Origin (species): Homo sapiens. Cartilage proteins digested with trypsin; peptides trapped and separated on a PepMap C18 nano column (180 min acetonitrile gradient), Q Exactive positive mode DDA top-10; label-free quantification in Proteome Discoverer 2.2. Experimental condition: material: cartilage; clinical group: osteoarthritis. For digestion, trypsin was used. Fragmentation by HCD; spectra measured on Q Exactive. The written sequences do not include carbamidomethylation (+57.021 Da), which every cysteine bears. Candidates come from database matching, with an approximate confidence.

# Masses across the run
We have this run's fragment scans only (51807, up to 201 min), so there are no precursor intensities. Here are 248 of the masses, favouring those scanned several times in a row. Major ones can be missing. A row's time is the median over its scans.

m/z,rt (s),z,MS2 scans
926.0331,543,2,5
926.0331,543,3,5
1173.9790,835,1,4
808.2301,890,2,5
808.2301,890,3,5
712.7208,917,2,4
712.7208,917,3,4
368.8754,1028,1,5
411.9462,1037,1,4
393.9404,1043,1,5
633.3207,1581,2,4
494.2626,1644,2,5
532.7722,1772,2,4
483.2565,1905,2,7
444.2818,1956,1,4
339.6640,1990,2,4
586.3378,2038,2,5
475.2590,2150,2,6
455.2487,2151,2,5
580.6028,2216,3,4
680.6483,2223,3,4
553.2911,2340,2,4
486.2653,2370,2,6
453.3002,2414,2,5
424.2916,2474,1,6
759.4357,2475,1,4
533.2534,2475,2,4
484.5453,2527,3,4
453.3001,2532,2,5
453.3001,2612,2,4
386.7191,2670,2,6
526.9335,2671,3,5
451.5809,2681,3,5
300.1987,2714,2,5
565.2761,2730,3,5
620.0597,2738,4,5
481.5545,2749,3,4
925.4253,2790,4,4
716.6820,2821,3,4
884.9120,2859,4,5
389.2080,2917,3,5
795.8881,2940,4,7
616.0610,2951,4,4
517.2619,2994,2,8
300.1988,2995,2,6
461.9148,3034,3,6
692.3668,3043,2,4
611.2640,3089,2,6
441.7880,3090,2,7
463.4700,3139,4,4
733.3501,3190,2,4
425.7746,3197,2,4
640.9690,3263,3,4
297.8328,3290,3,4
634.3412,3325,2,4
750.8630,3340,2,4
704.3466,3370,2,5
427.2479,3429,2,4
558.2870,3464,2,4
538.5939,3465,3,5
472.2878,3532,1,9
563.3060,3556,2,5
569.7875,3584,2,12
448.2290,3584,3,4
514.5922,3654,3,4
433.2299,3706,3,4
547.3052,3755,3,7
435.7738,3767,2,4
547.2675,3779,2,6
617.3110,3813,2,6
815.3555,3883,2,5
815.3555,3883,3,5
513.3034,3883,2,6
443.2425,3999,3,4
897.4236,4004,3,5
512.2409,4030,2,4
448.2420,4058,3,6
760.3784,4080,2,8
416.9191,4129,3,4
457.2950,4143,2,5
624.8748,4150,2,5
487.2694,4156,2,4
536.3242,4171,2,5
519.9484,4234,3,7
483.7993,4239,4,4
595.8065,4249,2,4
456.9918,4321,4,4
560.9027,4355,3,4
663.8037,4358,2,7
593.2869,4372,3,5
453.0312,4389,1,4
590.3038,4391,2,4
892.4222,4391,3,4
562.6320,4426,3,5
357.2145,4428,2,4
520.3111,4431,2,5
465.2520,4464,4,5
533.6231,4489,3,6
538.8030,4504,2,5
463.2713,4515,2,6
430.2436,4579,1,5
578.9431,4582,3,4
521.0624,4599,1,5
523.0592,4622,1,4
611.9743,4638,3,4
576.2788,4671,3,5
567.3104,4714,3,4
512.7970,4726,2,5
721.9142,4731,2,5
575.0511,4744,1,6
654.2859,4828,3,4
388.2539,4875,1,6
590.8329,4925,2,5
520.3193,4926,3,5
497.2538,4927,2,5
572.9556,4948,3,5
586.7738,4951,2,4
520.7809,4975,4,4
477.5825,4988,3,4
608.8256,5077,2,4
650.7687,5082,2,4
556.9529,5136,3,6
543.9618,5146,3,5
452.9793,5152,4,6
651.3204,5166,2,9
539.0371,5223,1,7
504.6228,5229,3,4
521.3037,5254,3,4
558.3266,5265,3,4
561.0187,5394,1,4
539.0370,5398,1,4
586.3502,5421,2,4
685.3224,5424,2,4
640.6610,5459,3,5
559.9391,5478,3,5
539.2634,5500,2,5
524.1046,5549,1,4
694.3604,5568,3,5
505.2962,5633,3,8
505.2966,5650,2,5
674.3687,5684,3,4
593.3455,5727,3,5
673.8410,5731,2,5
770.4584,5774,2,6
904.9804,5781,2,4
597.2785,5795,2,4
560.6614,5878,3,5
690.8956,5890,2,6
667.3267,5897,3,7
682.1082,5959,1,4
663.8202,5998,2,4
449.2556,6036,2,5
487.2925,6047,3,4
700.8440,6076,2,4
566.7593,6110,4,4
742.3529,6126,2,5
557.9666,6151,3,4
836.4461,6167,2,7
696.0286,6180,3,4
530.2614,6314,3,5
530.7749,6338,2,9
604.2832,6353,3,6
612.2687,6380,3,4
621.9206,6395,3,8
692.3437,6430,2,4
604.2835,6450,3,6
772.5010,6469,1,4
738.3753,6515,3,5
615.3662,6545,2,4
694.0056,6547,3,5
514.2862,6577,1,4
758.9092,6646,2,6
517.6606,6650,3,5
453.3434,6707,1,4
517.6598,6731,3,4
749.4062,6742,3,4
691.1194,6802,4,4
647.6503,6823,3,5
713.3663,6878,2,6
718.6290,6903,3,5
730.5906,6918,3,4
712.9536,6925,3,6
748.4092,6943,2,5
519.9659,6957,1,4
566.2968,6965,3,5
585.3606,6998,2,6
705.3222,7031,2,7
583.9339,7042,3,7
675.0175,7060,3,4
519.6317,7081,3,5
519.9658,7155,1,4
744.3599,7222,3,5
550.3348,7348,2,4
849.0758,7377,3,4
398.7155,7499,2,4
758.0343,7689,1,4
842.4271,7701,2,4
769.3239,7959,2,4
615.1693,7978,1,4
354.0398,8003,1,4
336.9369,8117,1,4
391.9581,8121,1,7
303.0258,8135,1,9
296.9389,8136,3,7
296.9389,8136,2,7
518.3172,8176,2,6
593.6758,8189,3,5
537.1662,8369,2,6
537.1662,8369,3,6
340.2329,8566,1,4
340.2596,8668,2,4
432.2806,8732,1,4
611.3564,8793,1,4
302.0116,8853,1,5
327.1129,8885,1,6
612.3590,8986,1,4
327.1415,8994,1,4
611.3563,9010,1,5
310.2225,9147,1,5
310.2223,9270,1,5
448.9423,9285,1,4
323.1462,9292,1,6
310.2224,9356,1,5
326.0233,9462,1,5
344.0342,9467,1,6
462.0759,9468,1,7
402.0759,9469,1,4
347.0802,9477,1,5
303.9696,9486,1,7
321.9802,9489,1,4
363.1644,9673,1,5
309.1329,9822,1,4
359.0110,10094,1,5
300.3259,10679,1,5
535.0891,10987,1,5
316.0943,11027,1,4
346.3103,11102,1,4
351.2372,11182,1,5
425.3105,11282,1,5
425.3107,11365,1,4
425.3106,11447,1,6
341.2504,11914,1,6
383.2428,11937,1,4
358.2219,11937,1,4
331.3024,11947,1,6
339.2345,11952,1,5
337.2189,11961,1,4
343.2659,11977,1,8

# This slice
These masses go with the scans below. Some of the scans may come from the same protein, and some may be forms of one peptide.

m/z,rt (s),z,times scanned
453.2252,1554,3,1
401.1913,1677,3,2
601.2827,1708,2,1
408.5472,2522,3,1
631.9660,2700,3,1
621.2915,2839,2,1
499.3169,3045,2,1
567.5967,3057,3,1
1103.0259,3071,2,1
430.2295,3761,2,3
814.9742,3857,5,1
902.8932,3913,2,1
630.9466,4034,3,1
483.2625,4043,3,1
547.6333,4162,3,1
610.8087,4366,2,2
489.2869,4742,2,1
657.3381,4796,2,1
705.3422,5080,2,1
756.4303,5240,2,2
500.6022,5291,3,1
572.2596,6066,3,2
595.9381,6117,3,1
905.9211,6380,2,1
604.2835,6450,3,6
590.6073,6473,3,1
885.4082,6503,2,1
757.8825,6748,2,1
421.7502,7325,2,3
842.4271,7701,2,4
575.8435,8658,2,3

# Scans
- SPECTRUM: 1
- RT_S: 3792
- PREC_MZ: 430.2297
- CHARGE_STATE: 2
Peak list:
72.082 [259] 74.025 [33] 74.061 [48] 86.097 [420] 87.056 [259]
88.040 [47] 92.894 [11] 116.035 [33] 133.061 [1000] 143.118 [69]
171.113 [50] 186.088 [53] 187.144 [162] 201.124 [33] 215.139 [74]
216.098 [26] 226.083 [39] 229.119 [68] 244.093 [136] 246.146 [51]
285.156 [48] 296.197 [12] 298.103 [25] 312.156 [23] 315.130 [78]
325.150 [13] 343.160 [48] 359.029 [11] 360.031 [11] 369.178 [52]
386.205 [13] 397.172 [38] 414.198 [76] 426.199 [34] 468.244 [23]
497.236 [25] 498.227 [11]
First choice: VANEVTLN
Reliability: confident
Other possibilities: nothing close
Peak assignments:
ion	m/z
imm. V	72.082
imm. T	74.061
imm. L/I	86.097
imm. N	87.056
y1-17	116.035
y1	133.061
a2	143.118
b2	171.113
internal-AN	186.088
internal-TL-28	187.144
internal-VT	201.124
internal-TL	215.139
internal-NE-28	216.098
internal-NE-18	226.083
y2-17	229.119
internal-NE	244.093
y2	246.146
b3	285.156
internal-ANE	315.130
internal-NEV-18	325.150
internal-NEV	343.160
a4	386.205
b4-17	397.172
b4	414.198

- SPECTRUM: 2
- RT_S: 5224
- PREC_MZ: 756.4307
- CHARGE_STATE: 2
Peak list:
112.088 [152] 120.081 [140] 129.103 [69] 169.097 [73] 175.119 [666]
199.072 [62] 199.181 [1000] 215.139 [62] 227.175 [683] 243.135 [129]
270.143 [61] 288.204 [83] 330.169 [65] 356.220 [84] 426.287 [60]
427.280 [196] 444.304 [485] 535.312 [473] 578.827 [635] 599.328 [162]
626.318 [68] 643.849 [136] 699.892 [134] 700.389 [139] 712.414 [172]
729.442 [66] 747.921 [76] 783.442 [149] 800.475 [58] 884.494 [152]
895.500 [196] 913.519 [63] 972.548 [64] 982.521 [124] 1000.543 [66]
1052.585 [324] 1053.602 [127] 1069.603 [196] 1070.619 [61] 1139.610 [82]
First choice: LLESPATALGDIRR
Reliability: confident
Other possibilities: nothing close
Peak assignments:
ion	m/z
imm. R-17	112.088
internal-PA	169.097
y1	175.119
a2	199.181
internal-LE-28	215.139
b2	227.175
internal-LE	243.135
internal-PAT	270.143
internal-LES	330.169
b3	356.220
y3-17	427.280
y3	444.304
y10^2+	535.312
y11^2+	578.827
y5-17	599.328
y13^2+	699.892
y13^2+ M+1	700.389
y6-17	712.414
y6	729.442
parent-17^2+	747.921
y7-17	783.442
y7	800.475
y8-17	884.494
y9	972.548
y10-17	1052.585
y10	1069.603
y11-17	1139.610

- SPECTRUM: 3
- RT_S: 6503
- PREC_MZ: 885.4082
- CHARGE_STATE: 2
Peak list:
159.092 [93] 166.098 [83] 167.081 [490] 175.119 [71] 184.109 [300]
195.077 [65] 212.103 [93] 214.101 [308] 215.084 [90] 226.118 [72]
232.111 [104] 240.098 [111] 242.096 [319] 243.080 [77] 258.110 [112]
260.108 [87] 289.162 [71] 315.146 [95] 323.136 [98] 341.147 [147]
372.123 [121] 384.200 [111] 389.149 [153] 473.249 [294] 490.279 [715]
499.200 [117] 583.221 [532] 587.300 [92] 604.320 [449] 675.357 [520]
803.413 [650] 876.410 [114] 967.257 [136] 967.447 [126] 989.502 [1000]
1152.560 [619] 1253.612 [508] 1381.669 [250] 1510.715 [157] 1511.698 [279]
First choice: QMEQTYWQANPFRA
Reliability: confident
Other possibilities: nothing close
Peak assignments:
ion	m/z
imm. W	159.092
internal-NP-28	184.109
internal-NP	212.103
a2	232.111
internal-EQ-18	240.098
b2-18	242.096
b2-17	243.080
internal-EQ	258.110
b2	260.108
internal-WQ	315.146
b3-17	372.123
b3	389.149
y4-17	473.249
y4	490.279
b4-18	499.200
y5-17	587.300
y5	604.320
y6	675.357
y7	803.413
parent-18^2+	876.410
y8	989.502
y9	1152.560
y10	1253.612
y11	1381.669
y12	1510.715

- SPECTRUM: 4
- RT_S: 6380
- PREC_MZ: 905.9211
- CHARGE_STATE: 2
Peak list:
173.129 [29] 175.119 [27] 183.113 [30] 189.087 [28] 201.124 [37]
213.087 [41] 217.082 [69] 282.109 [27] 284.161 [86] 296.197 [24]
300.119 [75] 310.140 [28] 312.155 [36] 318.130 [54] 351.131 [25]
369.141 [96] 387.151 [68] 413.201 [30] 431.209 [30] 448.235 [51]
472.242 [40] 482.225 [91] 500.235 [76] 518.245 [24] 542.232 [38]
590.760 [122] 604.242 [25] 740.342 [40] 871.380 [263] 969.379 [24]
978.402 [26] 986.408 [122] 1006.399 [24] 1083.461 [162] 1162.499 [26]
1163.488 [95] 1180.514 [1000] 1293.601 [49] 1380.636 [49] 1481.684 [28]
First choice: ISETSLPPDMYECLR
Reliability: confident
Other possibilities: nothing close
Peak assignments:
ion	m/z
a2	173.129
y1	175.119
b2-18	183.113
internal-TS	189.087
b2	201.124
internal-PD	213.087
internal-SE	217.082
internal-SET-18	300.119
internal-PPD	310.140
b3-18	312.155
internal-SET	318.130
b4-18	413.201
b4	431.209
y3	448.235
b5-18	500.235
b5	518.245
y8^2+	542.232
y9^2+	590.760
internal-PPDMY	604.242
y5	740.342
y6	871.380
y7-17	969.379
y7	986.408
y8	1083.461
y9-18	1162.499
y9-17	1163.488
y9	1180.514
y10	1293.601
y11	1380.636
y12	1481.684

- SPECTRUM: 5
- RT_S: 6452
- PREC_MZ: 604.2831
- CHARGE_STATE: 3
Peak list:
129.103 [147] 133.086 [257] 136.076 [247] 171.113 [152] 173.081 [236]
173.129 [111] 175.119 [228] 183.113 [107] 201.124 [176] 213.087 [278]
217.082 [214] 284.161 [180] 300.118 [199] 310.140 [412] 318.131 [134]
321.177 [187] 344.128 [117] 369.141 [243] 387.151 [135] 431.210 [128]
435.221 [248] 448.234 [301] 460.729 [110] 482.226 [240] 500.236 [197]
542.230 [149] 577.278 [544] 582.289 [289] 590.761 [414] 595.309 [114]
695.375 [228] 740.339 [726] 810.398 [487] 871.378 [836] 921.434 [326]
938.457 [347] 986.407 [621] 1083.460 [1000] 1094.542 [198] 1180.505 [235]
Same neutral mass as scan 4, at another charge. Recurring here: scan 4's y3, y5, y6, y7, y8, y8^2+, y9 and y9^2+.
First choice: ISETSLPPDMYECLR
Reliability: confident
Other possibilities: nothing close
Peak assignments:
ion	m/z
imm. Y	136.076
a2	173.129
y1	175.119
b2-18	183.113
b2	201.124
internal-PD	213.087
internal-SE	217.082
internal-SET-18	300.118
internal-PPD	310.140
internal-SET	318.131
internal-PDM	344.128
b4	431.210
y3	448.234
b5-18	500.236
y8^2+	542.230
y4	577.278
y9^2+	590.761
y5	740.339
y6	871.378
y7	986.407
y8	1083.460
y9	1180.505

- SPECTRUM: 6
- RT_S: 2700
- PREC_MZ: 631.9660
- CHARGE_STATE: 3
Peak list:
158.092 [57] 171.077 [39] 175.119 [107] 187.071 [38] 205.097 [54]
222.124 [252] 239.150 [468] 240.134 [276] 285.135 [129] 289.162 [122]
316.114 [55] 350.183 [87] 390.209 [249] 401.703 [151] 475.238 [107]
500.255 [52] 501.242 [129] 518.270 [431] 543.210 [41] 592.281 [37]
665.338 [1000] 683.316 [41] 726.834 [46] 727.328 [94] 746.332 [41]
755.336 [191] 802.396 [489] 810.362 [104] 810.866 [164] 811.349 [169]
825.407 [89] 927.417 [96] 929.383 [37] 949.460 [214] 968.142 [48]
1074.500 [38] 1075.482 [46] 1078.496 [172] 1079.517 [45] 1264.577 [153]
First choice: QKQGSTGEEFHFQTGGR
Reliability: confident
Other possibilities: nothing close
Peak assignments:
ion	m/z
y1-17	158.092
y1	175.119
internal-GE	187.071
b2-18	239.150
b2-17	240.134
internal-FH	285.135
y3	289.162
internal-GEE	316.114
y4	390.209
y7^2+	401.703
y8^2+	475.238
y5-18	500.255
y5-17	501.242
y5	518.270
y6	665.338
y12^2+	683.316
y13^2+	726.834
y14-18^2+	746.332
y14^2+	755.336
y7	802.396
y15-18^2+	810.362
y15-17^2+	810.866
b9-18	927.417
y8	949.460
b10-18	1074.500
b10-17	1075.482
y9	1078.496
y11	1264.577

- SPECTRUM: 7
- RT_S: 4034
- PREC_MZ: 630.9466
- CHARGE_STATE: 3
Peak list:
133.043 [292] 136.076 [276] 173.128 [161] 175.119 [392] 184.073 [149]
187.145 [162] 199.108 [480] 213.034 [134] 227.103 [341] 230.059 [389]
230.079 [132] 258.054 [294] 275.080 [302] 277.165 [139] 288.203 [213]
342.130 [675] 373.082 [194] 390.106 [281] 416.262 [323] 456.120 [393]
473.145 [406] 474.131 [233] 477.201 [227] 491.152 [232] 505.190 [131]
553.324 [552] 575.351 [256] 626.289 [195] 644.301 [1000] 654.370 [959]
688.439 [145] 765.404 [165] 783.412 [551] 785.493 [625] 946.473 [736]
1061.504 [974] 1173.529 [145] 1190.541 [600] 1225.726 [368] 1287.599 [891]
First choice: CNDTIPEDYETHQLR
Reliability: confident
Other possibilities: nothing close
Peak assignments:
ion	m/z
a1	133.043
imm. Y	136.076
y1	175.119
internal-PE-28	199.108
internal-PE	227.103
internal-ND	230.079
b2-17	258.054
b2	275.080
y4^2+	277.165
y2	288.203
internal-PED	342.130
b3-17	373.082
b3	390.106
y3	416.262
b4-18	473.145
b4-17	474.131
b4	491.152
internal-PEDY	505.190
y4	553.324
y10^2+	644.301
y5	654.370
y6-18	765.404
y6	783.412
y7	946.473
y8	1061.504
y9-17	1173.529
y9	1190.541
y10	1287.599

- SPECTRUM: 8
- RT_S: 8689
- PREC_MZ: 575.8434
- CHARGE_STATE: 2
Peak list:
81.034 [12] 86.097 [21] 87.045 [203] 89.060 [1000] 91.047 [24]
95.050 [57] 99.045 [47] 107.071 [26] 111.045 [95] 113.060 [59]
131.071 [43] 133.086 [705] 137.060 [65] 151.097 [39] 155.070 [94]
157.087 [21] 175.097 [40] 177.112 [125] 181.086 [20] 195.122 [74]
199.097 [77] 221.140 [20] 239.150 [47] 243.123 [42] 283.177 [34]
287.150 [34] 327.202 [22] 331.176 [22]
First choice: none found

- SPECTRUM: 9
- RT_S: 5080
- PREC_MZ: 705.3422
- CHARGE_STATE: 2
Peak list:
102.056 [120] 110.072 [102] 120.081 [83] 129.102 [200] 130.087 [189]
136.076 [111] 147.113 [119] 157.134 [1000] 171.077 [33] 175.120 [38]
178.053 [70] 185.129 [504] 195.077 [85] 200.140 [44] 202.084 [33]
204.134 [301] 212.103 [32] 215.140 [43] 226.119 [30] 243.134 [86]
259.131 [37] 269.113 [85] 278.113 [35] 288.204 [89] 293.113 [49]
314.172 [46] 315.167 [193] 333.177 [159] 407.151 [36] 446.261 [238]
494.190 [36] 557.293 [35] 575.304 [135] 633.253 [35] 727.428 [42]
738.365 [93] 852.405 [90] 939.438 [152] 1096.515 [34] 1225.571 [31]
First choice: LAEM[Oxidation]DRDLM[Oxidation]VGK
Reliability: leaning
Other possibilities: nothing close
Peak assignments:
ion	m/z
imm. E	102.056
y1-18	129.102
y1-17	130.087
y1	147.113
a2	157.134
b2	185.129
y2	204.134
b3	314.172
y9	1096.515

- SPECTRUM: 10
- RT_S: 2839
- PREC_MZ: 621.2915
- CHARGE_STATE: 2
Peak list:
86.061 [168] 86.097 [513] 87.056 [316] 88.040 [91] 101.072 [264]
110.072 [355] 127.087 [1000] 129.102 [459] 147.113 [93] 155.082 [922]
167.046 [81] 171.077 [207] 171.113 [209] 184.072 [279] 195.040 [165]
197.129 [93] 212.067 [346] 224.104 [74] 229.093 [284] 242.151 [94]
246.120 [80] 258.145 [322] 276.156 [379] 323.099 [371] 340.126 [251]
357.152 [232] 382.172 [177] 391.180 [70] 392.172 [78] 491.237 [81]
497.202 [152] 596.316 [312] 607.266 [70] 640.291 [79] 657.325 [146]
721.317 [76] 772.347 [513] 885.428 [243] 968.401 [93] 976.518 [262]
First choice: NNQIDH[Oxidation]IDEK
Reliability: leaning
Other possibilities: nothing close
Peak assignments:
ion	m/z
imm. L/I	86.097
a1	87.056
imm. D	88.040
imm. Q	101.072
imm. H	110.072
y1-18	129.102
y1	147.113
b2-17	212.067
b2	229.093
internal-QI	242.151
y2-18	258.145
y2	276.156
b3-17	340.126
b3	357.152
internal-IDH[Oxidation]	382.172
y3	391.180
internal-DH[Oxidation]ID	497.202
y5-17	640.291
y5	657.325
y6	772.347
y7	885.428

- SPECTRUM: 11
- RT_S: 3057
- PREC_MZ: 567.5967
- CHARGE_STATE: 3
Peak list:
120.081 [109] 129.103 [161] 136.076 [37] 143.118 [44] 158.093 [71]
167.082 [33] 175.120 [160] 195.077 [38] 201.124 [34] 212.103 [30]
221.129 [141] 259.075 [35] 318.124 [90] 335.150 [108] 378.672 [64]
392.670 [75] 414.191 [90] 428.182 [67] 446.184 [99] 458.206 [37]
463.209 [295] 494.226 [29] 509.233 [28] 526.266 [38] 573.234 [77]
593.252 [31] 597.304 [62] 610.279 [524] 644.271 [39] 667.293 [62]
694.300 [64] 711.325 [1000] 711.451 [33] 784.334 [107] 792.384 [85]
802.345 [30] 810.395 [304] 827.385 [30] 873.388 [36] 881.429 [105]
First choice: EM[Oxidation]KADAGTAVTFQCR
Reliability: confident
Other possibilities: nothing close
Peak assignments:
ion	m/z
imm. F	120.081
y1-17	158.093
y1	175.120
internal-VT	201.124
b2-18	259.075
y2-17	318.124
y2	335.150
y3-17	446.184
b4-18	458.206
y3	463.209
b5-18	573.234
y4-17	593.252
y4	610.279
b6-18	644.271
y5-17	694.300
y5	711.325
y6-18	792.384
b8-18	802.345
y6	810.395
b9-64	827.385
y7	881.429

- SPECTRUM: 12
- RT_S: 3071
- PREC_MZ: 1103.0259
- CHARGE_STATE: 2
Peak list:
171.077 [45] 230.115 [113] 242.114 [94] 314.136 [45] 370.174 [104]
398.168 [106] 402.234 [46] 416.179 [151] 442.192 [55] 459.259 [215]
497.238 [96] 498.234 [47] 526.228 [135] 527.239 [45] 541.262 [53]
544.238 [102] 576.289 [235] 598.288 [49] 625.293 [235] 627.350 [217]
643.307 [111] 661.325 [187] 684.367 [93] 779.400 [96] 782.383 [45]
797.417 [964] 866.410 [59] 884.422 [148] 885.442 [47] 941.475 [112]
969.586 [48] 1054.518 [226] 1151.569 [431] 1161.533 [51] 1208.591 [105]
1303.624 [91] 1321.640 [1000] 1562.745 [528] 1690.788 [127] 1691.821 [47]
First choice: no reliable match

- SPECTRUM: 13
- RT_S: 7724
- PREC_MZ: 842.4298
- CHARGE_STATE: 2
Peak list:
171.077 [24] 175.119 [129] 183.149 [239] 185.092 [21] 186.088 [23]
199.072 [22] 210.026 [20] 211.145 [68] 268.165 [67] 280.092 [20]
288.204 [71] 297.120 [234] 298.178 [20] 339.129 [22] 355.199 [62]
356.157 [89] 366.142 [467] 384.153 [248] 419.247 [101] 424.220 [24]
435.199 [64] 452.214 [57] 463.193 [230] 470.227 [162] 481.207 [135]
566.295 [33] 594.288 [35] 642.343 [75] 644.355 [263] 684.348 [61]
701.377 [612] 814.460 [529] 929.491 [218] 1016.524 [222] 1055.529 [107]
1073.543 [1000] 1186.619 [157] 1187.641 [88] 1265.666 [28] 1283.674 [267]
First choice: QGQSPLGSDLGPQMLR
Reliability: confident
Other possibilities: nothing close
Peak assignments:
ion	m/z
y1	175.119
internal-PL-28	183.149
internal-SP	185.092
b2	186.088
internal-PL	211.145
internal-PLG	268.165
y2	288.204
b3-17	297.120
internal-SPL	298.178
internal-SPLG	355.199
b4-17	384.153
y3	419.247
internal-PLGSD	470.227
b5-17	481.207
b6-17	594.288
y12^2+	642.343
y5	644.355
y6-17	684.348
y6	701.377
y7	814.460
y8	929.491
y9	1016.524
y10-18	1055.529
y10	1073.543
y11	1186.619
y12-18	1265.666
y12	1283.674

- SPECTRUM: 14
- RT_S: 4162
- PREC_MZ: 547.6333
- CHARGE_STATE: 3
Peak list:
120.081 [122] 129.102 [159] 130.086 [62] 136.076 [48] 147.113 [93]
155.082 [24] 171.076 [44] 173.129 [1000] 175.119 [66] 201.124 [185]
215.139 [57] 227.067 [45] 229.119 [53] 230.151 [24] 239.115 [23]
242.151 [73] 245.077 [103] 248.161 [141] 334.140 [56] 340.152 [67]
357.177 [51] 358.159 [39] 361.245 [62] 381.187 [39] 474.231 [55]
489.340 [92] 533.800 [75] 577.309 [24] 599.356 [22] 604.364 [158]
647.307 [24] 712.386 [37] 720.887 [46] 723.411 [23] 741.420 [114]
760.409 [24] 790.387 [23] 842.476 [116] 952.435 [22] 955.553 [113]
First choice: SLEDLQLTHN[Deamidated]KITK
Reliability: confident
Other possibilities: nothing close
Peak assignments:
ion	m/z
y1-18	129.102
y1-17	130.086
y1	147.113
a2	173.129
b2	201.124
internal-LT	215.139
internal-ED-18	227.067
internal-DL	229.119
y2-18	230.151
internal-TH	239.115
internal-LQ	242.151
internal-ED	245.077
y2	248.161
internal-LED-18	340.152
internal-DLQ	357.177
internal-LED	358.159
y3	361.245
internal-HN[Deamidated]K	381.187
y4	489.340
y9-17^2+	533.800
y5	604.364
y12-17^2+	712.386
y12^2+	720.887
y6-18	723.411
y6	741.420
y7	842.476
y8	955.553

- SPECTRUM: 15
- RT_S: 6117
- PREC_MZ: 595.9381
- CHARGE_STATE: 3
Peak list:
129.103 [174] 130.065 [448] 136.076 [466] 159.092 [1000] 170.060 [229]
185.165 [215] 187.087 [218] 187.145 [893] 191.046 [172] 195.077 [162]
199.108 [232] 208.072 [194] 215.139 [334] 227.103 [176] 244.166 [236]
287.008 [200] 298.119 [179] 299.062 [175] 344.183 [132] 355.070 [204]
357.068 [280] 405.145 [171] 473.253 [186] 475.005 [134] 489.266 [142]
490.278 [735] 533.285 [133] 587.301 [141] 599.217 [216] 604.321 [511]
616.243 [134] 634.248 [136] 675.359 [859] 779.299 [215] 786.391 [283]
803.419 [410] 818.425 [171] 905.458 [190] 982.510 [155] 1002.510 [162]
Against scan 3, the neutral mass is about 15.99 Da heavier. Recurring here: scan 3's y4, y5, y6 and y7. Moved by the same mass: that scan's b3 to 405.145.
First choice: QM[Oxidation]EQTYWQANPFRA
Reliability: fairly confident
Other possibilities: nothing close
Peak assignments:
ion	m/z
imm. Y	136.076
imm. W	159.092
b3	405.145
y4-17	473.253
y4	490.278
y5-17	587.301
y5	604.321
b5-18	616.243
b5	634.248
y6	675.359
b6-18	779.299
y7-17	786.391
y7	803.419

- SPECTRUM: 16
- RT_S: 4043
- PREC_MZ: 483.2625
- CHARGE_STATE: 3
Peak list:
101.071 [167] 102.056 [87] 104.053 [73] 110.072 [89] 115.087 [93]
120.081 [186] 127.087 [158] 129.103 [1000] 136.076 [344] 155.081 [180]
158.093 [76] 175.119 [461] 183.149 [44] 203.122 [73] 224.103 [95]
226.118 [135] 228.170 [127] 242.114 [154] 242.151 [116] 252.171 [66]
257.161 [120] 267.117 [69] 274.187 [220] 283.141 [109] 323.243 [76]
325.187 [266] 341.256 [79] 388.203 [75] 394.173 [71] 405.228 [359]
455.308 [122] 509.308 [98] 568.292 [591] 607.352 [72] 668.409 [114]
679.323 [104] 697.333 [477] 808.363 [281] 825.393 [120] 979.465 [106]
First choice: VKIQGPQEYMVR
Reliability: confident
Other possibilities: nothing close
Peak assignments:
ion	m/z
imm. Q	101.071
imm. E	102.056
imm. M	104.053
internal-GP-28	127.087
imm. Y	136.076
internal-GP	155.081
y1-17	158.093
y1	175.119
internal-PQ	226.118
b2	228.170
internal-IQ	242.151
y2-17	257.161
y2	274.187
internal-QGP	283.141
b3-18	323.243
b3	341.256
y3-17	388.203
y3	405.228
b5-17	509.308
y4	568.292
y5-18	679.323
y5	697.333
y6-17	808.363
y6	825.393
y8	979.465

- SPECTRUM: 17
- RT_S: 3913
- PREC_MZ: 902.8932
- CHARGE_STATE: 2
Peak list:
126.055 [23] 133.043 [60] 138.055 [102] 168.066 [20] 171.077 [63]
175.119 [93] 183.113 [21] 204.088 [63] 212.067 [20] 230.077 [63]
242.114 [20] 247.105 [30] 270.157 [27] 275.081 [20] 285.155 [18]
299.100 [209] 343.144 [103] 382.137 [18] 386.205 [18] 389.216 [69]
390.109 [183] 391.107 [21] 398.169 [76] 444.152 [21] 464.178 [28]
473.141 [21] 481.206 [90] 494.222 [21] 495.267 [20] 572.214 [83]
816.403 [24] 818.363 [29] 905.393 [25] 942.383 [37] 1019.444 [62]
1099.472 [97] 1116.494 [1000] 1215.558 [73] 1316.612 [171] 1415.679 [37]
First choice: DNCVTVPNSGQEDVDR
Reliability: confident
Other possibilities: nothing close
Peak assignments:
ion	m/z
imm. C(cam)	133.043
y1	175.119
b2-18	212.067
b2	230.077
internal-NC	275.081
y3	389.216
b3	390.109
b5-18	572.214
y7	818.363
y8	905.393
y9	1019.444
y10-17	1099.472
y10	1116.494
y11	1215.558
y12	1316.612
y13	1415.679

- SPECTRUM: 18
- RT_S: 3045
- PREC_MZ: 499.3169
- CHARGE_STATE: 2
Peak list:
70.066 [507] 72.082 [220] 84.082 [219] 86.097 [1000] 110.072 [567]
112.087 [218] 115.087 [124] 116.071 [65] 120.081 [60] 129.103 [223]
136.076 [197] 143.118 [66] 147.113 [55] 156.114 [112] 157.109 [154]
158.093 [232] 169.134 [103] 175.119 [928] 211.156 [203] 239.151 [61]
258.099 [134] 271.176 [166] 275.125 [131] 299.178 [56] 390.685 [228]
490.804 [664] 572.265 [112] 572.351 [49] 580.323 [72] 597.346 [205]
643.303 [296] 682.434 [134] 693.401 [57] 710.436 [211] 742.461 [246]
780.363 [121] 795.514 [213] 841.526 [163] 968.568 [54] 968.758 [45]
First choice: RVAVNGLLR
Reliability: confident
Other possibilities: nothing close
Peak assignments:
ion	m/z
imm. V	72.082
imm. L/I	86.097
imm. R-17	112.087
y1-18	157.109
y1-17	158.093
y1	175.119
b2-17	239.151
y2-17	271.176
b6^2+	299.178
parent-17^2+	490.804
y5	572.351
b6-17	580.323
b6	597.346
a7	682.434
b7-17	693.401
b7	710.436
y7	742.461
y8	841.526

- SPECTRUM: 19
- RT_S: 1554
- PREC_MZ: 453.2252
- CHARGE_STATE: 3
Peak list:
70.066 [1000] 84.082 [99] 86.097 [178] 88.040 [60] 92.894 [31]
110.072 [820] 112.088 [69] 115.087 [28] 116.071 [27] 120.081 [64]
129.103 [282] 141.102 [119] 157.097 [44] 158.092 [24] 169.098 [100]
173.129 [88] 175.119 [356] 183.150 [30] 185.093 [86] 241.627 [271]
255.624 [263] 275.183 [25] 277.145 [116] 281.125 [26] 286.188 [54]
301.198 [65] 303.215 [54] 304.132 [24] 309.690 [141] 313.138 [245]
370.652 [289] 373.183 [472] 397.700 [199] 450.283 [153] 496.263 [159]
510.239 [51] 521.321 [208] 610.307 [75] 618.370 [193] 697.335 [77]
First choice: RTDHDDPAFKR
Reliability: confident
Other possibilities: nothing close
Peak assignments:
ion	m/z
imm. P	70.066
imm. K-17	84.082
imm. D	88.040
imm. H	110.072
imm. R-17	112.088
imm. F	120.081
internal-PA-28	141.102
y1-17	158.092
internal-PA	169.098
y1	175.119
b4^2+	255.624
y2-17	286.188
y2	303.215
b5-18^2+	304.132
y5^2+	309.690
b5^2+	313.138
b6^2+	370.652
b3	373.183
y3	450.283
b4	510.239
y4	521.321
y5	618.370

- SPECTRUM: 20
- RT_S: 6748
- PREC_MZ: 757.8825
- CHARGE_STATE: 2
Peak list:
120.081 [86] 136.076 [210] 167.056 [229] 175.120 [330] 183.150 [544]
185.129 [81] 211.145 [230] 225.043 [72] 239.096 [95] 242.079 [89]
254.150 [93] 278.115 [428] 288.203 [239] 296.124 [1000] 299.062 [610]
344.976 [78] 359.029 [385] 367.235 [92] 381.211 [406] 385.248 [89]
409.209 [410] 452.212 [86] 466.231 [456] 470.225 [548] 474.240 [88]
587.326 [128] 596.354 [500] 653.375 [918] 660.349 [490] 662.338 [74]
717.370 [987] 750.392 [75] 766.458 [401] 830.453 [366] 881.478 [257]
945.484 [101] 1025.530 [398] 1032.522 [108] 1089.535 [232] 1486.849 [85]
First choice: QSPLGSDLGPQM[Oxidation]LR
Reliability: tentative
Other possibilities: QSPLGSDLGP[Oxidation]QMLR, doubtful
The site of the modification is ambiguous.
Peak assignments for the first candidate:
ion	m/z
y1	175.120
y2	288.203
b3-17	296.124
b4-17	409.209
b5-17	466.231
internal-PLGSD	470.225
y5-64	596.354
y6-64	653.375
y5	660.349
y6	717.370
y7-64	766.458
y7	830.453
y8	945.484
y9	1032.522
y10	1089.535

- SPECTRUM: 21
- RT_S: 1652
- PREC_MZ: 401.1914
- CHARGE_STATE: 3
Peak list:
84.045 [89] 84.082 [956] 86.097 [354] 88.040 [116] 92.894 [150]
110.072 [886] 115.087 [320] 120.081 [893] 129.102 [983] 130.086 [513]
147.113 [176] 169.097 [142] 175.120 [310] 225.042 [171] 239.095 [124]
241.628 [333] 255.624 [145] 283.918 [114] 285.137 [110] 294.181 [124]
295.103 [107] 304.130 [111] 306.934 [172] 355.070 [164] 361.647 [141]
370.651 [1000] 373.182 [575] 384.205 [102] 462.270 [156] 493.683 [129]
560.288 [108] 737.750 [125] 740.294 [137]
Against scan 19, the neutral mass is about 156.10 Da lighter. Recurring here: scan 19's b3, b4^2+ and b6^2+. Moved by the same mass: that scan's y2 to 147.113 (y1 here), y3 to 294.181 (y2 here), y5 to 462.270 (y4 here).
First choice: RTDHDDPAFK
Reliability: confident
Other possibilities: nothing close
Peak assignments:
ion	m/z
imm. K-17	84.082
imm. D	88.040
imm. H	110.072
imm. F	120.081
y1-18	129.102
y1-17	130.086
y1	147.113
internal-PA	169.097
b4^2+	255.624
y2	294.181
b5-18^2+	304.130
b6-18^2+	361.647
b6^2+	370.651
b3	373.182
y4	462.270
b6	740.294

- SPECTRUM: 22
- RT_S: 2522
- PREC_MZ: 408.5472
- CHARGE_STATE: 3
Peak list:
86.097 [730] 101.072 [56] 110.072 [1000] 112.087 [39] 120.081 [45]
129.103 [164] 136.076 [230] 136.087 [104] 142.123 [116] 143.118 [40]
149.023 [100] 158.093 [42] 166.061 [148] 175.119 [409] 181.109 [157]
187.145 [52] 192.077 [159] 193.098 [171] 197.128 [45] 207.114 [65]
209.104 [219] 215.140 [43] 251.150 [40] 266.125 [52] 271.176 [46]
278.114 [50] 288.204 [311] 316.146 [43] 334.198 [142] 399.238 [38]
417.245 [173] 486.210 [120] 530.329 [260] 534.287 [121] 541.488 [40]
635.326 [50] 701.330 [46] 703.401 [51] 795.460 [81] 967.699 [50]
First choice: AHGYGAHLELR
Reliability: confident
Other possibilities: nothing close
Peak assignments:
ion	m/z
imm. L/I	86.097
imm. H	110.072
imm. R-17	112.087
imm. Y	136.076
y1-17	158.093
y1	175.119
a2	181.109
b2	209.104
internal-HL	251.150
b3	266.125
y2-17	271.176
internal-GYG	278.114
y2	288.204
y5^2+	334.198
y3-18	399.238
y3	417.245
b5	486.210
y4	530.329

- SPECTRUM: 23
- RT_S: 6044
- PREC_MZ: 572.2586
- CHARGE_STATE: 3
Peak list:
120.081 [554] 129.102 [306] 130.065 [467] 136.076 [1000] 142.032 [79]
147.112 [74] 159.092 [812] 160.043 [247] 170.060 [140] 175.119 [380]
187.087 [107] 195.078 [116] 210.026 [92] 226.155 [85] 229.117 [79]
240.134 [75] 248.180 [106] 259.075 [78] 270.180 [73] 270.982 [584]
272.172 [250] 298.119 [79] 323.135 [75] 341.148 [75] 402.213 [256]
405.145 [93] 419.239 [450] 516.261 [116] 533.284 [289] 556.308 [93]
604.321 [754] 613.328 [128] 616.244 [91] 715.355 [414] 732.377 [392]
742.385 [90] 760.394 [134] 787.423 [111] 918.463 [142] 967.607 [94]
Compared with scan 15, this peptide measures about 71.04 Da lighter. The peaks in common include scan 15's b3. Moved by the same mass: scan 15's y4 to 419.239 (y3 here), y5 to 533.284 (y4 here), y6 to 604.321 (y5 here), y7 to 732.377 (y6 here).
First choice: QM[Oxidation]EQTYWQANPFR
Reliability: confident
Other possibilities: nothing close
Peak assignments:
ion	m/z
imm. F	120.081
imm. Y	136.076
imm. W	159.092
y1	175.119
b2-17	259.075
b3-64	341.148
y3-17	402.213
b3	405.145
y3	419.239
y4-17	516.261
y4	533.284
y5	604.321
b5-18	616.244
y6-17	715.355
y6	732.377
y7	918.463

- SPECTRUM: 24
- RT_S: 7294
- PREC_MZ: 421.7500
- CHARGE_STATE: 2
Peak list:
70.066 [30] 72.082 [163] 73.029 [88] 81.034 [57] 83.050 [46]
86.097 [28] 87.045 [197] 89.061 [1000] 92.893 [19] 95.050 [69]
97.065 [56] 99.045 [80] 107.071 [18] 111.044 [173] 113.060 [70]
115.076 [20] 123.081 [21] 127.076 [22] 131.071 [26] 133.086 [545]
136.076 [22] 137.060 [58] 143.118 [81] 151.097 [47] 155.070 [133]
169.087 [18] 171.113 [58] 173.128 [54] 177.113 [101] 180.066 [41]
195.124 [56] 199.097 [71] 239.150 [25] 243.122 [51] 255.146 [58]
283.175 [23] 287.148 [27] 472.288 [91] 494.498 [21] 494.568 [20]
First choice: unidentified

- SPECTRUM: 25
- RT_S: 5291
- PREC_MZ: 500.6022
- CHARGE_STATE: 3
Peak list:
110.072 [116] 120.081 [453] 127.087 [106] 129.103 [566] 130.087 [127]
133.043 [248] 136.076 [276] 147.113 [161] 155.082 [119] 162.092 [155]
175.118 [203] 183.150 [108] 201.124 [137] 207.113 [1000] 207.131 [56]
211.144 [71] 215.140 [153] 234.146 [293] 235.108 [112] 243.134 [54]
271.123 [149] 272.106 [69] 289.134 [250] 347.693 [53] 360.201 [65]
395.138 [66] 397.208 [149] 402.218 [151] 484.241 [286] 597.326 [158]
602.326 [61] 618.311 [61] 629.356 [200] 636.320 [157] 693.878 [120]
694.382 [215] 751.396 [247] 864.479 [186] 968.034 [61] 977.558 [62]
First choice: SFCKILGPLSYSK
Reliability: confident
Other possibilities: nothing close
Peak assignments:
ion	m/z
imm. F	120.081
internal-GP-28	127.087
y1-18	129.103
y1-17	130.087
imm. C(cam)	133.043
imm. Y	136.076
y1	147.113
internal-GP	155.082
internal-PL-28	183.150
internal-LS	201.124
a2	207.113
internal-PL	211.144
y2	234.146
b2	235.108
internal-CK	289.134
y6^2+	347.693
b3	395.138
y3	397.208
internal-CKI	402.218
y4	484.241
y5	597.326
b5-18	618.311
b5	636.320
y6	694.382
y7	751.396
y8	864.479
y9	977.558

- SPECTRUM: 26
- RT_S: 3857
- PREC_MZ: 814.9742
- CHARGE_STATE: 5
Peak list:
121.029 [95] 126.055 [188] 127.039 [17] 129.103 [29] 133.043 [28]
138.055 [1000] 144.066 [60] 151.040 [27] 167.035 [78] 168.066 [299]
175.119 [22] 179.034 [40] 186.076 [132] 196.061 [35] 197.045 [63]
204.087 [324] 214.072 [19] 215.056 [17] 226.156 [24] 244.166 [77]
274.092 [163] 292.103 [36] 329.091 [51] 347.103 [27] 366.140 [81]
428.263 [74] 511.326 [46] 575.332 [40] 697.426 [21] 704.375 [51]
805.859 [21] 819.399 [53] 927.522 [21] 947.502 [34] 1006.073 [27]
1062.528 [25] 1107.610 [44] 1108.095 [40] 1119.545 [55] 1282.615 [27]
First choice: KLHINHNNLTESVGPLPK carrying about 2060 Da of N-glycan of unsettled composition
Reliability: fairly confident
Other possibilities: nothing close
Peak assignments:
ion	m/z
y1-18	129.103
HexNAc fragment oxonium	138.055
HexNAc fragment oxonium	144.066
HexNAc-2H2O oxonium	168.066
HexNAc-H2O oxonium	186.076
HexNAc oxonium	204.087
y2-18	226.156
y2	244.166
NeuAc-H2O oxonium	274.092
NeuAc oxonium	292.103
HexHexNAc oxonium	366.140
y5	511.326
y7	697.426
y9	927.522
Y0^2+	1006.073
Y1^2+	1107.610

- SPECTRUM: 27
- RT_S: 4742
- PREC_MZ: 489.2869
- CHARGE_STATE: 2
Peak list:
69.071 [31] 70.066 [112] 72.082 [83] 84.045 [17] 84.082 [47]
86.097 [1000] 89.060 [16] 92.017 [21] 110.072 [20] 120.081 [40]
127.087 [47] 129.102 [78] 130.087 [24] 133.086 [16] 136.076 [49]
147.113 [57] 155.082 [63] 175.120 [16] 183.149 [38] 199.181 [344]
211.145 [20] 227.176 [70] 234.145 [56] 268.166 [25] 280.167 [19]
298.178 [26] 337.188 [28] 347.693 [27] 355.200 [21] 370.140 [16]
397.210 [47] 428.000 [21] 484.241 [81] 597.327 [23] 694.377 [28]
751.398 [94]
Relative to scan 25, this peptide measures about 522.23 Da lighter. The peaks in common include scan 25's y1, y2, y3, y4, y5, y6, y6^2+ and y7.
First choice: ILGPLSYSK
Reliability: confident
Other possibilities: nothing close
Peak assignments:
ion	m/z
imm. P	70.066
imm. K-17	84.082
imm. L/I	86.097
internal-GP-28	127.087
y1-18	129.102
y1-17	130.087
imm. Y	136.076
y1	147.113
internal-GP	155.082
internal-PL-28	183.149
a2	199.181
internal-PL	211.145
b2	227.176
y2	234.145
internal-LGP	268.166
internal-PLS-18	280.167
internal-PLS	298.178
y6^2+	347.693
internal-GPLS	355.200
y3	397.210
y4	484.241
y5	597.327
y6	694.377
y7	751.398

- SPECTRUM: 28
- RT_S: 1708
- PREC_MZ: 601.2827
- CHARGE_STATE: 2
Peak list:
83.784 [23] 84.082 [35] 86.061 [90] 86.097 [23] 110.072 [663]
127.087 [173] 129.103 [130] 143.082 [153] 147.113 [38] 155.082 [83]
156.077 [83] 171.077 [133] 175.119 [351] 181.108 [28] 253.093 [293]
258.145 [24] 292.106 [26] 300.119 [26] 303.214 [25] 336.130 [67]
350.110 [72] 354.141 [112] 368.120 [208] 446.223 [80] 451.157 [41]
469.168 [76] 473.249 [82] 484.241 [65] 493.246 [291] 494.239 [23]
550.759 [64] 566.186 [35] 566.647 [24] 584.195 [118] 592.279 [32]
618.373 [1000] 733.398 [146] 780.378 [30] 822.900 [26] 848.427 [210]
Relative to scan 19, the neutral mass is about 156.10 Da lighter. Shared peaks include scan 19's y1, y2 and y5. Moved by the same mass: that scan's b4 to 354.141 (b3 here).
First choice: TDHDDPAFKR
Reliability: confident
Other possibilities: nothing close
Peak assignments:
ion	m/z
imm. K-17	84.082
imm. H	110.072
y1	175.119
internal-DH	253.093
y2	303.214
b3-18	336.130
b3	354.141
internal-DHD	368.120
b4-18	451.157
b4	469.168
y8-18^2+	484.241
y8^2+	493.246
y9^2+	550.759
b5-18	566.186
b5	584.195
parent-18^2+	592.279
y5	618.373
y6	733.398
y7	848.427

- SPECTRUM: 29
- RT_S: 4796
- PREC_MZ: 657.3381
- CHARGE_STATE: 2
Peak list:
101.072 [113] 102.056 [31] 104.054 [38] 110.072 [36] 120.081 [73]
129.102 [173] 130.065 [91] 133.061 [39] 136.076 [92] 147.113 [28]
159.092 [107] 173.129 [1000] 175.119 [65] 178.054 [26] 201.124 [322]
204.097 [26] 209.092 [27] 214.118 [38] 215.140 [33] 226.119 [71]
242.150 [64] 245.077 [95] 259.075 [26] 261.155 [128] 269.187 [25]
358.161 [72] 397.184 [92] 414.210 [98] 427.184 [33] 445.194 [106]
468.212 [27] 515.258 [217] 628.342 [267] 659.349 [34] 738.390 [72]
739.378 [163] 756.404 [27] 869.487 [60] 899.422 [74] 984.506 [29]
Relative to scan 14, the neutral mass is about 327.22 Da lighter. Recurring here: scan 14's b2 and y1. Moved by the same mass: scan 14's y6 to 414.210 (y3 here), y7 to 515.258 (y4 here), y8 to 628.342 (y5 here).
First choice: SLEDLQLTH[Oxidation]NK
Reliability: fairly confident
Other possibilities: nothing close
Peak assignments:
ion	m/z
imm. Q	101.072
imm. E	102.056
imm. H	110.072
y1-18	129.102
y1	147.113
a2	173.129
b2	201.124
internal-LT	215.140
internal-LQ	242.150
internal-ED	245.077
y2	261.155
internal-LED	358.161
y3-17	397.184
y3	414.210
b4-18	427.184
b4	445.194
y4	515.258
y5	628.342
y6-18	738.390
y6-17	739.378
y6	756.404
y7	869.487
y8	984.506

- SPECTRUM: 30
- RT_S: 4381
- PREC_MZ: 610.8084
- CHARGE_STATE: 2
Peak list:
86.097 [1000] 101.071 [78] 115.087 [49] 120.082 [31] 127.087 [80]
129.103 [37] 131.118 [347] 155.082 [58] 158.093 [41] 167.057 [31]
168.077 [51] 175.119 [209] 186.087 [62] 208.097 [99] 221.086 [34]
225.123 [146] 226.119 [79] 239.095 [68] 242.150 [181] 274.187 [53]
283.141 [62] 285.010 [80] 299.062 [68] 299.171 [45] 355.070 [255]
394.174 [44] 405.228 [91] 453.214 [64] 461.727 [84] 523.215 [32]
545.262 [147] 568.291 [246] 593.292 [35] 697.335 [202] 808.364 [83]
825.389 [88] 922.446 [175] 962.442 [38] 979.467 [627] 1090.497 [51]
Against scan 16, this peptide measures about 227.16 Da lighter. Recurring here: scan 16's y1, y2, y3, y4, y5, y6 and y8.
First choice: IQGPQEYMVR
Reliability: confident
Other possibilities: nothing close
Peak assignments:
ion	m/z
imm. L/I	86.097
imm. Q	101.071
internal-GP-28	127.087
internal-GP	155.082
y1-17	158.093
y1	175.119
internal-QG	186.087
b2-17	225.123
internal-PQ	226.119
b2	242.150
y2	274.187
internal-QGP	283.141
b3	299.171
y3	405.228
y7-17^2+	453.214
y7^2+	461.727
y9-18^2+	545.262
y4	568.291
y5	697.335
y6-17	808.364
y6	825.389
y7	922.446
y8-17	962.442
y8	979.467
y9-17	1090.497

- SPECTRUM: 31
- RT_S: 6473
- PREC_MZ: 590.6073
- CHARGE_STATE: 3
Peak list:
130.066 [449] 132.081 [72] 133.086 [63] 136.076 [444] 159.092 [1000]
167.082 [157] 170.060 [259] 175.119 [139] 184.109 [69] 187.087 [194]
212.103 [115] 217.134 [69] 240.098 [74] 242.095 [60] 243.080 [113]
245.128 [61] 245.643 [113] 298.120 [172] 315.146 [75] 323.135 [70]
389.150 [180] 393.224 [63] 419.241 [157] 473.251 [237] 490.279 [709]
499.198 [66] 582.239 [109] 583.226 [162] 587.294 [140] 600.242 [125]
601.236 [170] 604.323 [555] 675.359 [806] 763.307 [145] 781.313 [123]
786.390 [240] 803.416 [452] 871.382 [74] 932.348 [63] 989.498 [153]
Same neutral mass as scan 3, at another charge. The peaks in common include scan 3's b3, y4, y5, y6, y7 and y8.
First choice: QMEQTYWQANPFRA
Reliability: confident
Other possibilities: nothing close
Peak assignments:
ion	m/z
imm. Y	136.076
imm. W	159.092
internal-NP-28	184.109
internal-NP	212.103
internal-PF-28	217.134
b2-18	242.095
b2-17	243.080
internal-PF	245.128
y4^2+	245.643
internal-WQ	315.146
b3	389.150
y3	393.224
y4-17	473.251
y4	490.279
b4-18	499.198
y5-17	587.294
b5-18	600.242
b5-17	601.236
y5	604.323
y6	675.359
b6-18	763.307
b6	781.313
y7-17	786.390
y7	803.416
y8	989.498

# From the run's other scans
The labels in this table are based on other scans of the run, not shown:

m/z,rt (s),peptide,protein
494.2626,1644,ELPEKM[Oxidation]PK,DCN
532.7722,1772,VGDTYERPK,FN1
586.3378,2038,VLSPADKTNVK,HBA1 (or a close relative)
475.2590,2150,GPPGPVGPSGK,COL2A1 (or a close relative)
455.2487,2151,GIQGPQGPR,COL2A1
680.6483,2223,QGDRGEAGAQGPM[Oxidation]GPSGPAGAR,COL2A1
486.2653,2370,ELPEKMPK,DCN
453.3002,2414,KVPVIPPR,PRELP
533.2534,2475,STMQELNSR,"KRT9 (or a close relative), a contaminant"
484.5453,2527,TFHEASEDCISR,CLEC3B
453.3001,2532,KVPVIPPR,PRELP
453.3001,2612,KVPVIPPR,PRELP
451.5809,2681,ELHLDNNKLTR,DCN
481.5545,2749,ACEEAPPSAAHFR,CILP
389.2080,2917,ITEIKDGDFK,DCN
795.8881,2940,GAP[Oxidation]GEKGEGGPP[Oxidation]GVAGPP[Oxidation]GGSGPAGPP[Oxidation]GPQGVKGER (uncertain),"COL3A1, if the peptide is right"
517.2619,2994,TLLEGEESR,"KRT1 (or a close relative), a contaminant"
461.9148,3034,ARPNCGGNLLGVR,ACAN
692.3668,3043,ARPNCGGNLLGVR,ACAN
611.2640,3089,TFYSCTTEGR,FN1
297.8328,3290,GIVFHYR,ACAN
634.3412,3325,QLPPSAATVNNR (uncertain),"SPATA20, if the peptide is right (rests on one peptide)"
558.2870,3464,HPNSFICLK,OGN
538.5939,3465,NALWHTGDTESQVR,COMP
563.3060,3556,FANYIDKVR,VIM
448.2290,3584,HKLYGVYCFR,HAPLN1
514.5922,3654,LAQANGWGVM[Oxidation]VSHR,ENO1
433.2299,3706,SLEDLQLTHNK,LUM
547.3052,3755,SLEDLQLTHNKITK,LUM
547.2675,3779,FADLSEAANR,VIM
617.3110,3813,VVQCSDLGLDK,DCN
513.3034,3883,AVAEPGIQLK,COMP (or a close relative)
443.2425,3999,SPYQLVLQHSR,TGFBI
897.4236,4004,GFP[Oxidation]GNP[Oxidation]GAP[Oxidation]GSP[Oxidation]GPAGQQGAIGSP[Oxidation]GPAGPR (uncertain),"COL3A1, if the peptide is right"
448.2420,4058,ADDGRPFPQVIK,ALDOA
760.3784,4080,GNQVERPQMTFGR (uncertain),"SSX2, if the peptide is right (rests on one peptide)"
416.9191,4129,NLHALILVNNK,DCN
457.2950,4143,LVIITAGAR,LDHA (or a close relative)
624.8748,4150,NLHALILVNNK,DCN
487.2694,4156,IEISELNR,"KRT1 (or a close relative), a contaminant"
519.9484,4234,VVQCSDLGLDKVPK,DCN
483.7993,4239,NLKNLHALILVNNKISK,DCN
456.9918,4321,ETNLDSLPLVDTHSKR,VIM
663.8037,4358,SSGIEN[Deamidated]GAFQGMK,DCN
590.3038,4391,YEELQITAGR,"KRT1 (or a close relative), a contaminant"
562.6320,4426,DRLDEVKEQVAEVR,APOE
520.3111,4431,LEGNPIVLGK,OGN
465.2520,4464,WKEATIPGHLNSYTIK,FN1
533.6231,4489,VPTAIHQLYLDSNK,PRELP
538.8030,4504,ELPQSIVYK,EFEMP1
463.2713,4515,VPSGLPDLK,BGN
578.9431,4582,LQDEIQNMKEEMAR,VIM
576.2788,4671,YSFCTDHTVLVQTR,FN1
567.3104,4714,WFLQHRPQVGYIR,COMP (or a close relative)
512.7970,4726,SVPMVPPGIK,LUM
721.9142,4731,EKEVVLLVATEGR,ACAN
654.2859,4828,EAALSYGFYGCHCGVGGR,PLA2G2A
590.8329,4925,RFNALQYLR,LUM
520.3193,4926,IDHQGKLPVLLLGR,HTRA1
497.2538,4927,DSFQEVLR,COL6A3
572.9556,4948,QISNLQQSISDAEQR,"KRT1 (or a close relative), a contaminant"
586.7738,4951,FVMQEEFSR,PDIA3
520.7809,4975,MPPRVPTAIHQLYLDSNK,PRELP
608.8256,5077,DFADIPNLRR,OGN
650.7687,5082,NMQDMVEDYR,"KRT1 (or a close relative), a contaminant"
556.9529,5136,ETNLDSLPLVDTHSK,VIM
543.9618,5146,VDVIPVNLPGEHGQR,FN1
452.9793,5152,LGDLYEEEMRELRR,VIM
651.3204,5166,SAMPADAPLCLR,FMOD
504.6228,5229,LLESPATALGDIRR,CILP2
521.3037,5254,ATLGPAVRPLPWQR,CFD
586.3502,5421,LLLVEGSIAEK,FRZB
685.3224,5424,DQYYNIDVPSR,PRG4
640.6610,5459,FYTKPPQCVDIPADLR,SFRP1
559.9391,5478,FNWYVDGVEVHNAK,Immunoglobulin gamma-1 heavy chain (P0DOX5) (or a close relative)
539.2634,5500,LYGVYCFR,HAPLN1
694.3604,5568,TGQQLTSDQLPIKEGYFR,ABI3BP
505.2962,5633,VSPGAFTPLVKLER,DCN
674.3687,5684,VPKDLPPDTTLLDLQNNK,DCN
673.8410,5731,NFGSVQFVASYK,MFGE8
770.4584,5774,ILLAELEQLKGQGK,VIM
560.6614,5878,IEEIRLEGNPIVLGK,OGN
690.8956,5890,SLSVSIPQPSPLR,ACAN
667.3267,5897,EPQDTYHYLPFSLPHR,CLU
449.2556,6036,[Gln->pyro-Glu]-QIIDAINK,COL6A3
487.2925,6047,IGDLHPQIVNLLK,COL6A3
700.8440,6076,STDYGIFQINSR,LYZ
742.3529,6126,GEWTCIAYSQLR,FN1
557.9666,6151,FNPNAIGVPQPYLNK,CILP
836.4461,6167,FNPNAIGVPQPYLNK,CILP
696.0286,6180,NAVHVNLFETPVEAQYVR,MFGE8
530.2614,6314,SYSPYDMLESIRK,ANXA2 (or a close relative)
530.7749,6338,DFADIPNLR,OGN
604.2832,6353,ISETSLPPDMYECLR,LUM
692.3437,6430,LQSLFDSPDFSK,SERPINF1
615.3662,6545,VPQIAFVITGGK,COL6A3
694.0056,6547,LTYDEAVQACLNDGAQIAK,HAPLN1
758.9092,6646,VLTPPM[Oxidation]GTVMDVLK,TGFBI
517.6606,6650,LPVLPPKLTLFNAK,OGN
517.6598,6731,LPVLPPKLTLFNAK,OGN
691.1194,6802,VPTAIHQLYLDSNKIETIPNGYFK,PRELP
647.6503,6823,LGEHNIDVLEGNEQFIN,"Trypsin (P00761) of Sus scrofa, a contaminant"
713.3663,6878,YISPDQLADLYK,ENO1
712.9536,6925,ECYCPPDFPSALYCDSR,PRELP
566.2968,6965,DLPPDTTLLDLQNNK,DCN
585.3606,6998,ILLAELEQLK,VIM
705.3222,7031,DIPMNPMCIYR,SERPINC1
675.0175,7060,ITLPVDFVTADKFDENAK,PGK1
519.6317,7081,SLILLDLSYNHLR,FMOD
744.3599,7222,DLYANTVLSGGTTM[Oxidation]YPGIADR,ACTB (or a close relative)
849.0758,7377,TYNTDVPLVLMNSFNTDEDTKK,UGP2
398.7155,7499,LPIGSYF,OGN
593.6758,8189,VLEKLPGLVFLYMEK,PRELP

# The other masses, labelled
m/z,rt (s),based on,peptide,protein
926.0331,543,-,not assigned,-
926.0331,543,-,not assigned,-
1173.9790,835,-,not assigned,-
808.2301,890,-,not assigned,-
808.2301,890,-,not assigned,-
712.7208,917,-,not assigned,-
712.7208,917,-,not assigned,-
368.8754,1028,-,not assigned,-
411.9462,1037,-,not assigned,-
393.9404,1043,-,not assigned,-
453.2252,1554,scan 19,RTDHDDPAFKR,CILP2
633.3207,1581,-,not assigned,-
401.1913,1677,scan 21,RTDHDDPAFK,CILP2
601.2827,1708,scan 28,TDHDDPAFKR,CILP2
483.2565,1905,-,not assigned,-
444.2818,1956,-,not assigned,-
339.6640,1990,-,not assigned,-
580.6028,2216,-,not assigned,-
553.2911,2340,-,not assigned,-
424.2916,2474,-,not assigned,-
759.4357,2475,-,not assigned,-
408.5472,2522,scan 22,AHGYGAHLELR,CILP2
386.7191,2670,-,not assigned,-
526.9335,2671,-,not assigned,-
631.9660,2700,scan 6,QKQGSTGEEFHFQTGGR,FGFBP2
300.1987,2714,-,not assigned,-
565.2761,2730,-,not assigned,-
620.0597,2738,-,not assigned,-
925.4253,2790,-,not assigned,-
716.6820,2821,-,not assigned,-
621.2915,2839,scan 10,NNQIDH[Oxidation]IDEK (uncertain),"LUM, if the peptide is right"
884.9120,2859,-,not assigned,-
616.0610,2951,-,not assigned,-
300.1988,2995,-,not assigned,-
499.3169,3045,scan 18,RVAVNGLLR,CILP2
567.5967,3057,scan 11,EM[Oxidation]KADAGTAVTFQCR,CILP2
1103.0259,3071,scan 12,not assigned,-
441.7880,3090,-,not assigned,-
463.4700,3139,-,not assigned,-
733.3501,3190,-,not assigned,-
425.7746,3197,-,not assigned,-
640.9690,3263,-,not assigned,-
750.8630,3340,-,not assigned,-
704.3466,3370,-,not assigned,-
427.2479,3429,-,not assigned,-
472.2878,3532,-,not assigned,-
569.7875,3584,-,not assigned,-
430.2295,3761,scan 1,VANEVTLN,LUM
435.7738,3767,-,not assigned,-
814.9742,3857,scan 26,KLHINHNNLTESVGPLPK plus an N-glycan near 2060 Da; its composition is open,LUM
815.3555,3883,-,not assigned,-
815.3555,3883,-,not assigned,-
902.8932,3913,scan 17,DNCVTVPNSGQEDVDR,COMP
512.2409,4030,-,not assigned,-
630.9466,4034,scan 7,CNDTIPEDYETHQLR,COMP
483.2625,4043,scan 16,VKIQGPQEYMVR,CILP2
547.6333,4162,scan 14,SLEDLQLTHN[Deamidated]KITK,LUM
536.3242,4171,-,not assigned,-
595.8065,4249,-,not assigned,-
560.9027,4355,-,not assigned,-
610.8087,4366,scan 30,IQGPQEYMVR,CILP2
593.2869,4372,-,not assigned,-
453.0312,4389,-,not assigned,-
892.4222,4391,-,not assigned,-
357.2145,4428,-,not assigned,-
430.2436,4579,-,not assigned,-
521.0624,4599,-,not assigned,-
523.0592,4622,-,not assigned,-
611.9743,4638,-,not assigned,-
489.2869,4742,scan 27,ILGPLSYSK,LUM
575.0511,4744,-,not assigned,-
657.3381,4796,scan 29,SLEDLQLTH[Oxidation]NK,LUM
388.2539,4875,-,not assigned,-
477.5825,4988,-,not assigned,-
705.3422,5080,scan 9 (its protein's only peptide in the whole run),LAEM[Oxidation]DRDLM[Oxidation]VGK (uncertain),"LZIC, if the peptide is right (rests on one peptide)"
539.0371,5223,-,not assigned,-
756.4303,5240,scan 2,LLESPATALGDIRR,CILP2
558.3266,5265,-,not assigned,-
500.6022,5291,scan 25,SFCKILGPLSYSK,LUM
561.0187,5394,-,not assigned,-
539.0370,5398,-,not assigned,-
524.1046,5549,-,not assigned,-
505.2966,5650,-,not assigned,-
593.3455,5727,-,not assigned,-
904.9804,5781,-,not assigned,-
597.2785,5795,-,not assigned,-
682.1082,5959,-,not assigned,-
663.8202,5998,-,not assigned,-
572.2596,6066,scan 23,QM[Oxidation]EQTYWQANPFR,COMP
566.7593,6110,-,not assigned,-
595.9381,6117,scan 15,QM[Oxidation]EQTYWQANPFRA,COMP
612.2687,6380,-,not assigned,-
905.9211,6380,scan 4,ISETSLPPDMYECLR,LUM
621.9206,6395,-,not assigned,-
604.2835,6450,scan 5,ISETSLPPDMYECLR,LUM
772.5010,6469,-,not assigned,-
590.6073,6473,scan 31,QMEQTYWQANPFRA,COMP
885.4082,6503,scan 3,QMEQTYWQANPFRA,COMP
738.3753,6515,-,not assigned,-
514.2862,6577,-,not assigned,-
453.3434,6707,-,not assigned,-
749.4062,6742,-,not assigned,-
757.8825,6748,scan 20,QSPLGSDLGPQM[Oxidation]LR (site uncertain),COMP
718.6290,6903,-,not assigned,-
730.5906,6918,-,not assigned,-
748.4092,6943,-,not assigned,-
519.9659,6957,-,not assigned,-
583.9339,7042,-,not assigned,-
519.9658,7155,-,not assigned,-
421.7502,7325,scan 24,not assigned,-
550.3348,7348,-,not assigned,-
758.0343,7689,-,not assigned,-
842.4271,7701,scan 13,QGQSPLGSDLGPQMLR,COMP
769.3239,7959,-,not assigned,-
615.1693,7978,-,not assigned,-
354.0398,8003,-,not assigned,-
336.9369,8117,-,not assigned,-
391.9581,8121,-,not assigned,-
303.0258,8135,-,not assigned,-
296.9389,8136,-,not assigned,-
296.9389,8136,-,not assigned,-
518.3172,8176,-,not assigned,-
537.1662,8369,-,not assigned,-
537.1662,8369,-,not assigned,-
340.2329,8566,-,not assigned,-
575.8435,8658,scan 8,not assigned,-
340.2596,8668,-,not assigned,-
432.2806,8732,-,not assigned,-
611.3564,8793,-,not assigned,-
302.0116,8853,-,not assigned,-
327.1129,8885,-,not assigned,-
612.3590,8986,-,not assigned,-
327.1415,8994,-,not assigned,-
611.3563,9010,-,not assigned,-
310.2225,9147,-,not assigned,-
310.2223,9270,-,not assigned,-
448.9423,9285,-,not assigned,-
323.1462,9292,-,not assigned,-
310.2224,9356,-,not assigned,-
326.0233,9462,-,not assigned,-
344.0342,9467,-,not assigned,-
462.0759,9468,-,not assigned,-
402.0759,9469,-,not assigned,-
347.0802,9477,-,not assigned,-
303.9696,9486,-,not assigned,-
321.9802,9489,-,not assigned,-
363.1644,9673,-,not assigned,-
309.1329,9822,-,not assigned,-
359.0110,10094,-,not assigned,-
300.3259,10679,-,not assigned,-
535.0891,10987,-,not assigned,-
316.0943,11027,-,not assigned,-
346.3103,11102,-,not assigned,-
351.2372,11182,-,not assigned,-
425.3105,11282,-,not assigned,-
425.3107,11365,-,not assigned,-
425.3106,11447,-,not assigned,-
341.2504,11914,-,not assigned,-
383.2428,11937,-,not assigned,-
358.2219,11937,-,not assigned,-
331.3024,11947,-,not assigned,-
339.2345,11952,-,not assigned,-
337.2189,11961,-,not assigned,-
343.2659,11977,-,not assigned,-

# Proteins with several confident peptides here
- Scans 1, 4, 5, 14, 25, 26, 27 and 29: 7 peptides of Lumican (LUM, P51884). These scans cover residues 120-151, 293-305 and 316-338 of its 338 residues. Scan 10 may belong here too.
- Scans 2, 11, 16, 18, 19, 21, 22, 28 and 30: 9 peptides of Cartilage intermediate layer protein 2 (CILP2, Q8IUL8). These scans cover residues 337-347, 846-856, 943-954, 1020-1028, 1091-1105 and 1118-1131 of its 1156 residues.
- Scans 3, 7, 13, 15, 17, 20, 23 and 31: 6 peptides of Cartilage oligomeric matrix protein (COMP, P49747). These scans cover residues 21-36, 290-305, 616-629 and 741-755 of its 757 residues.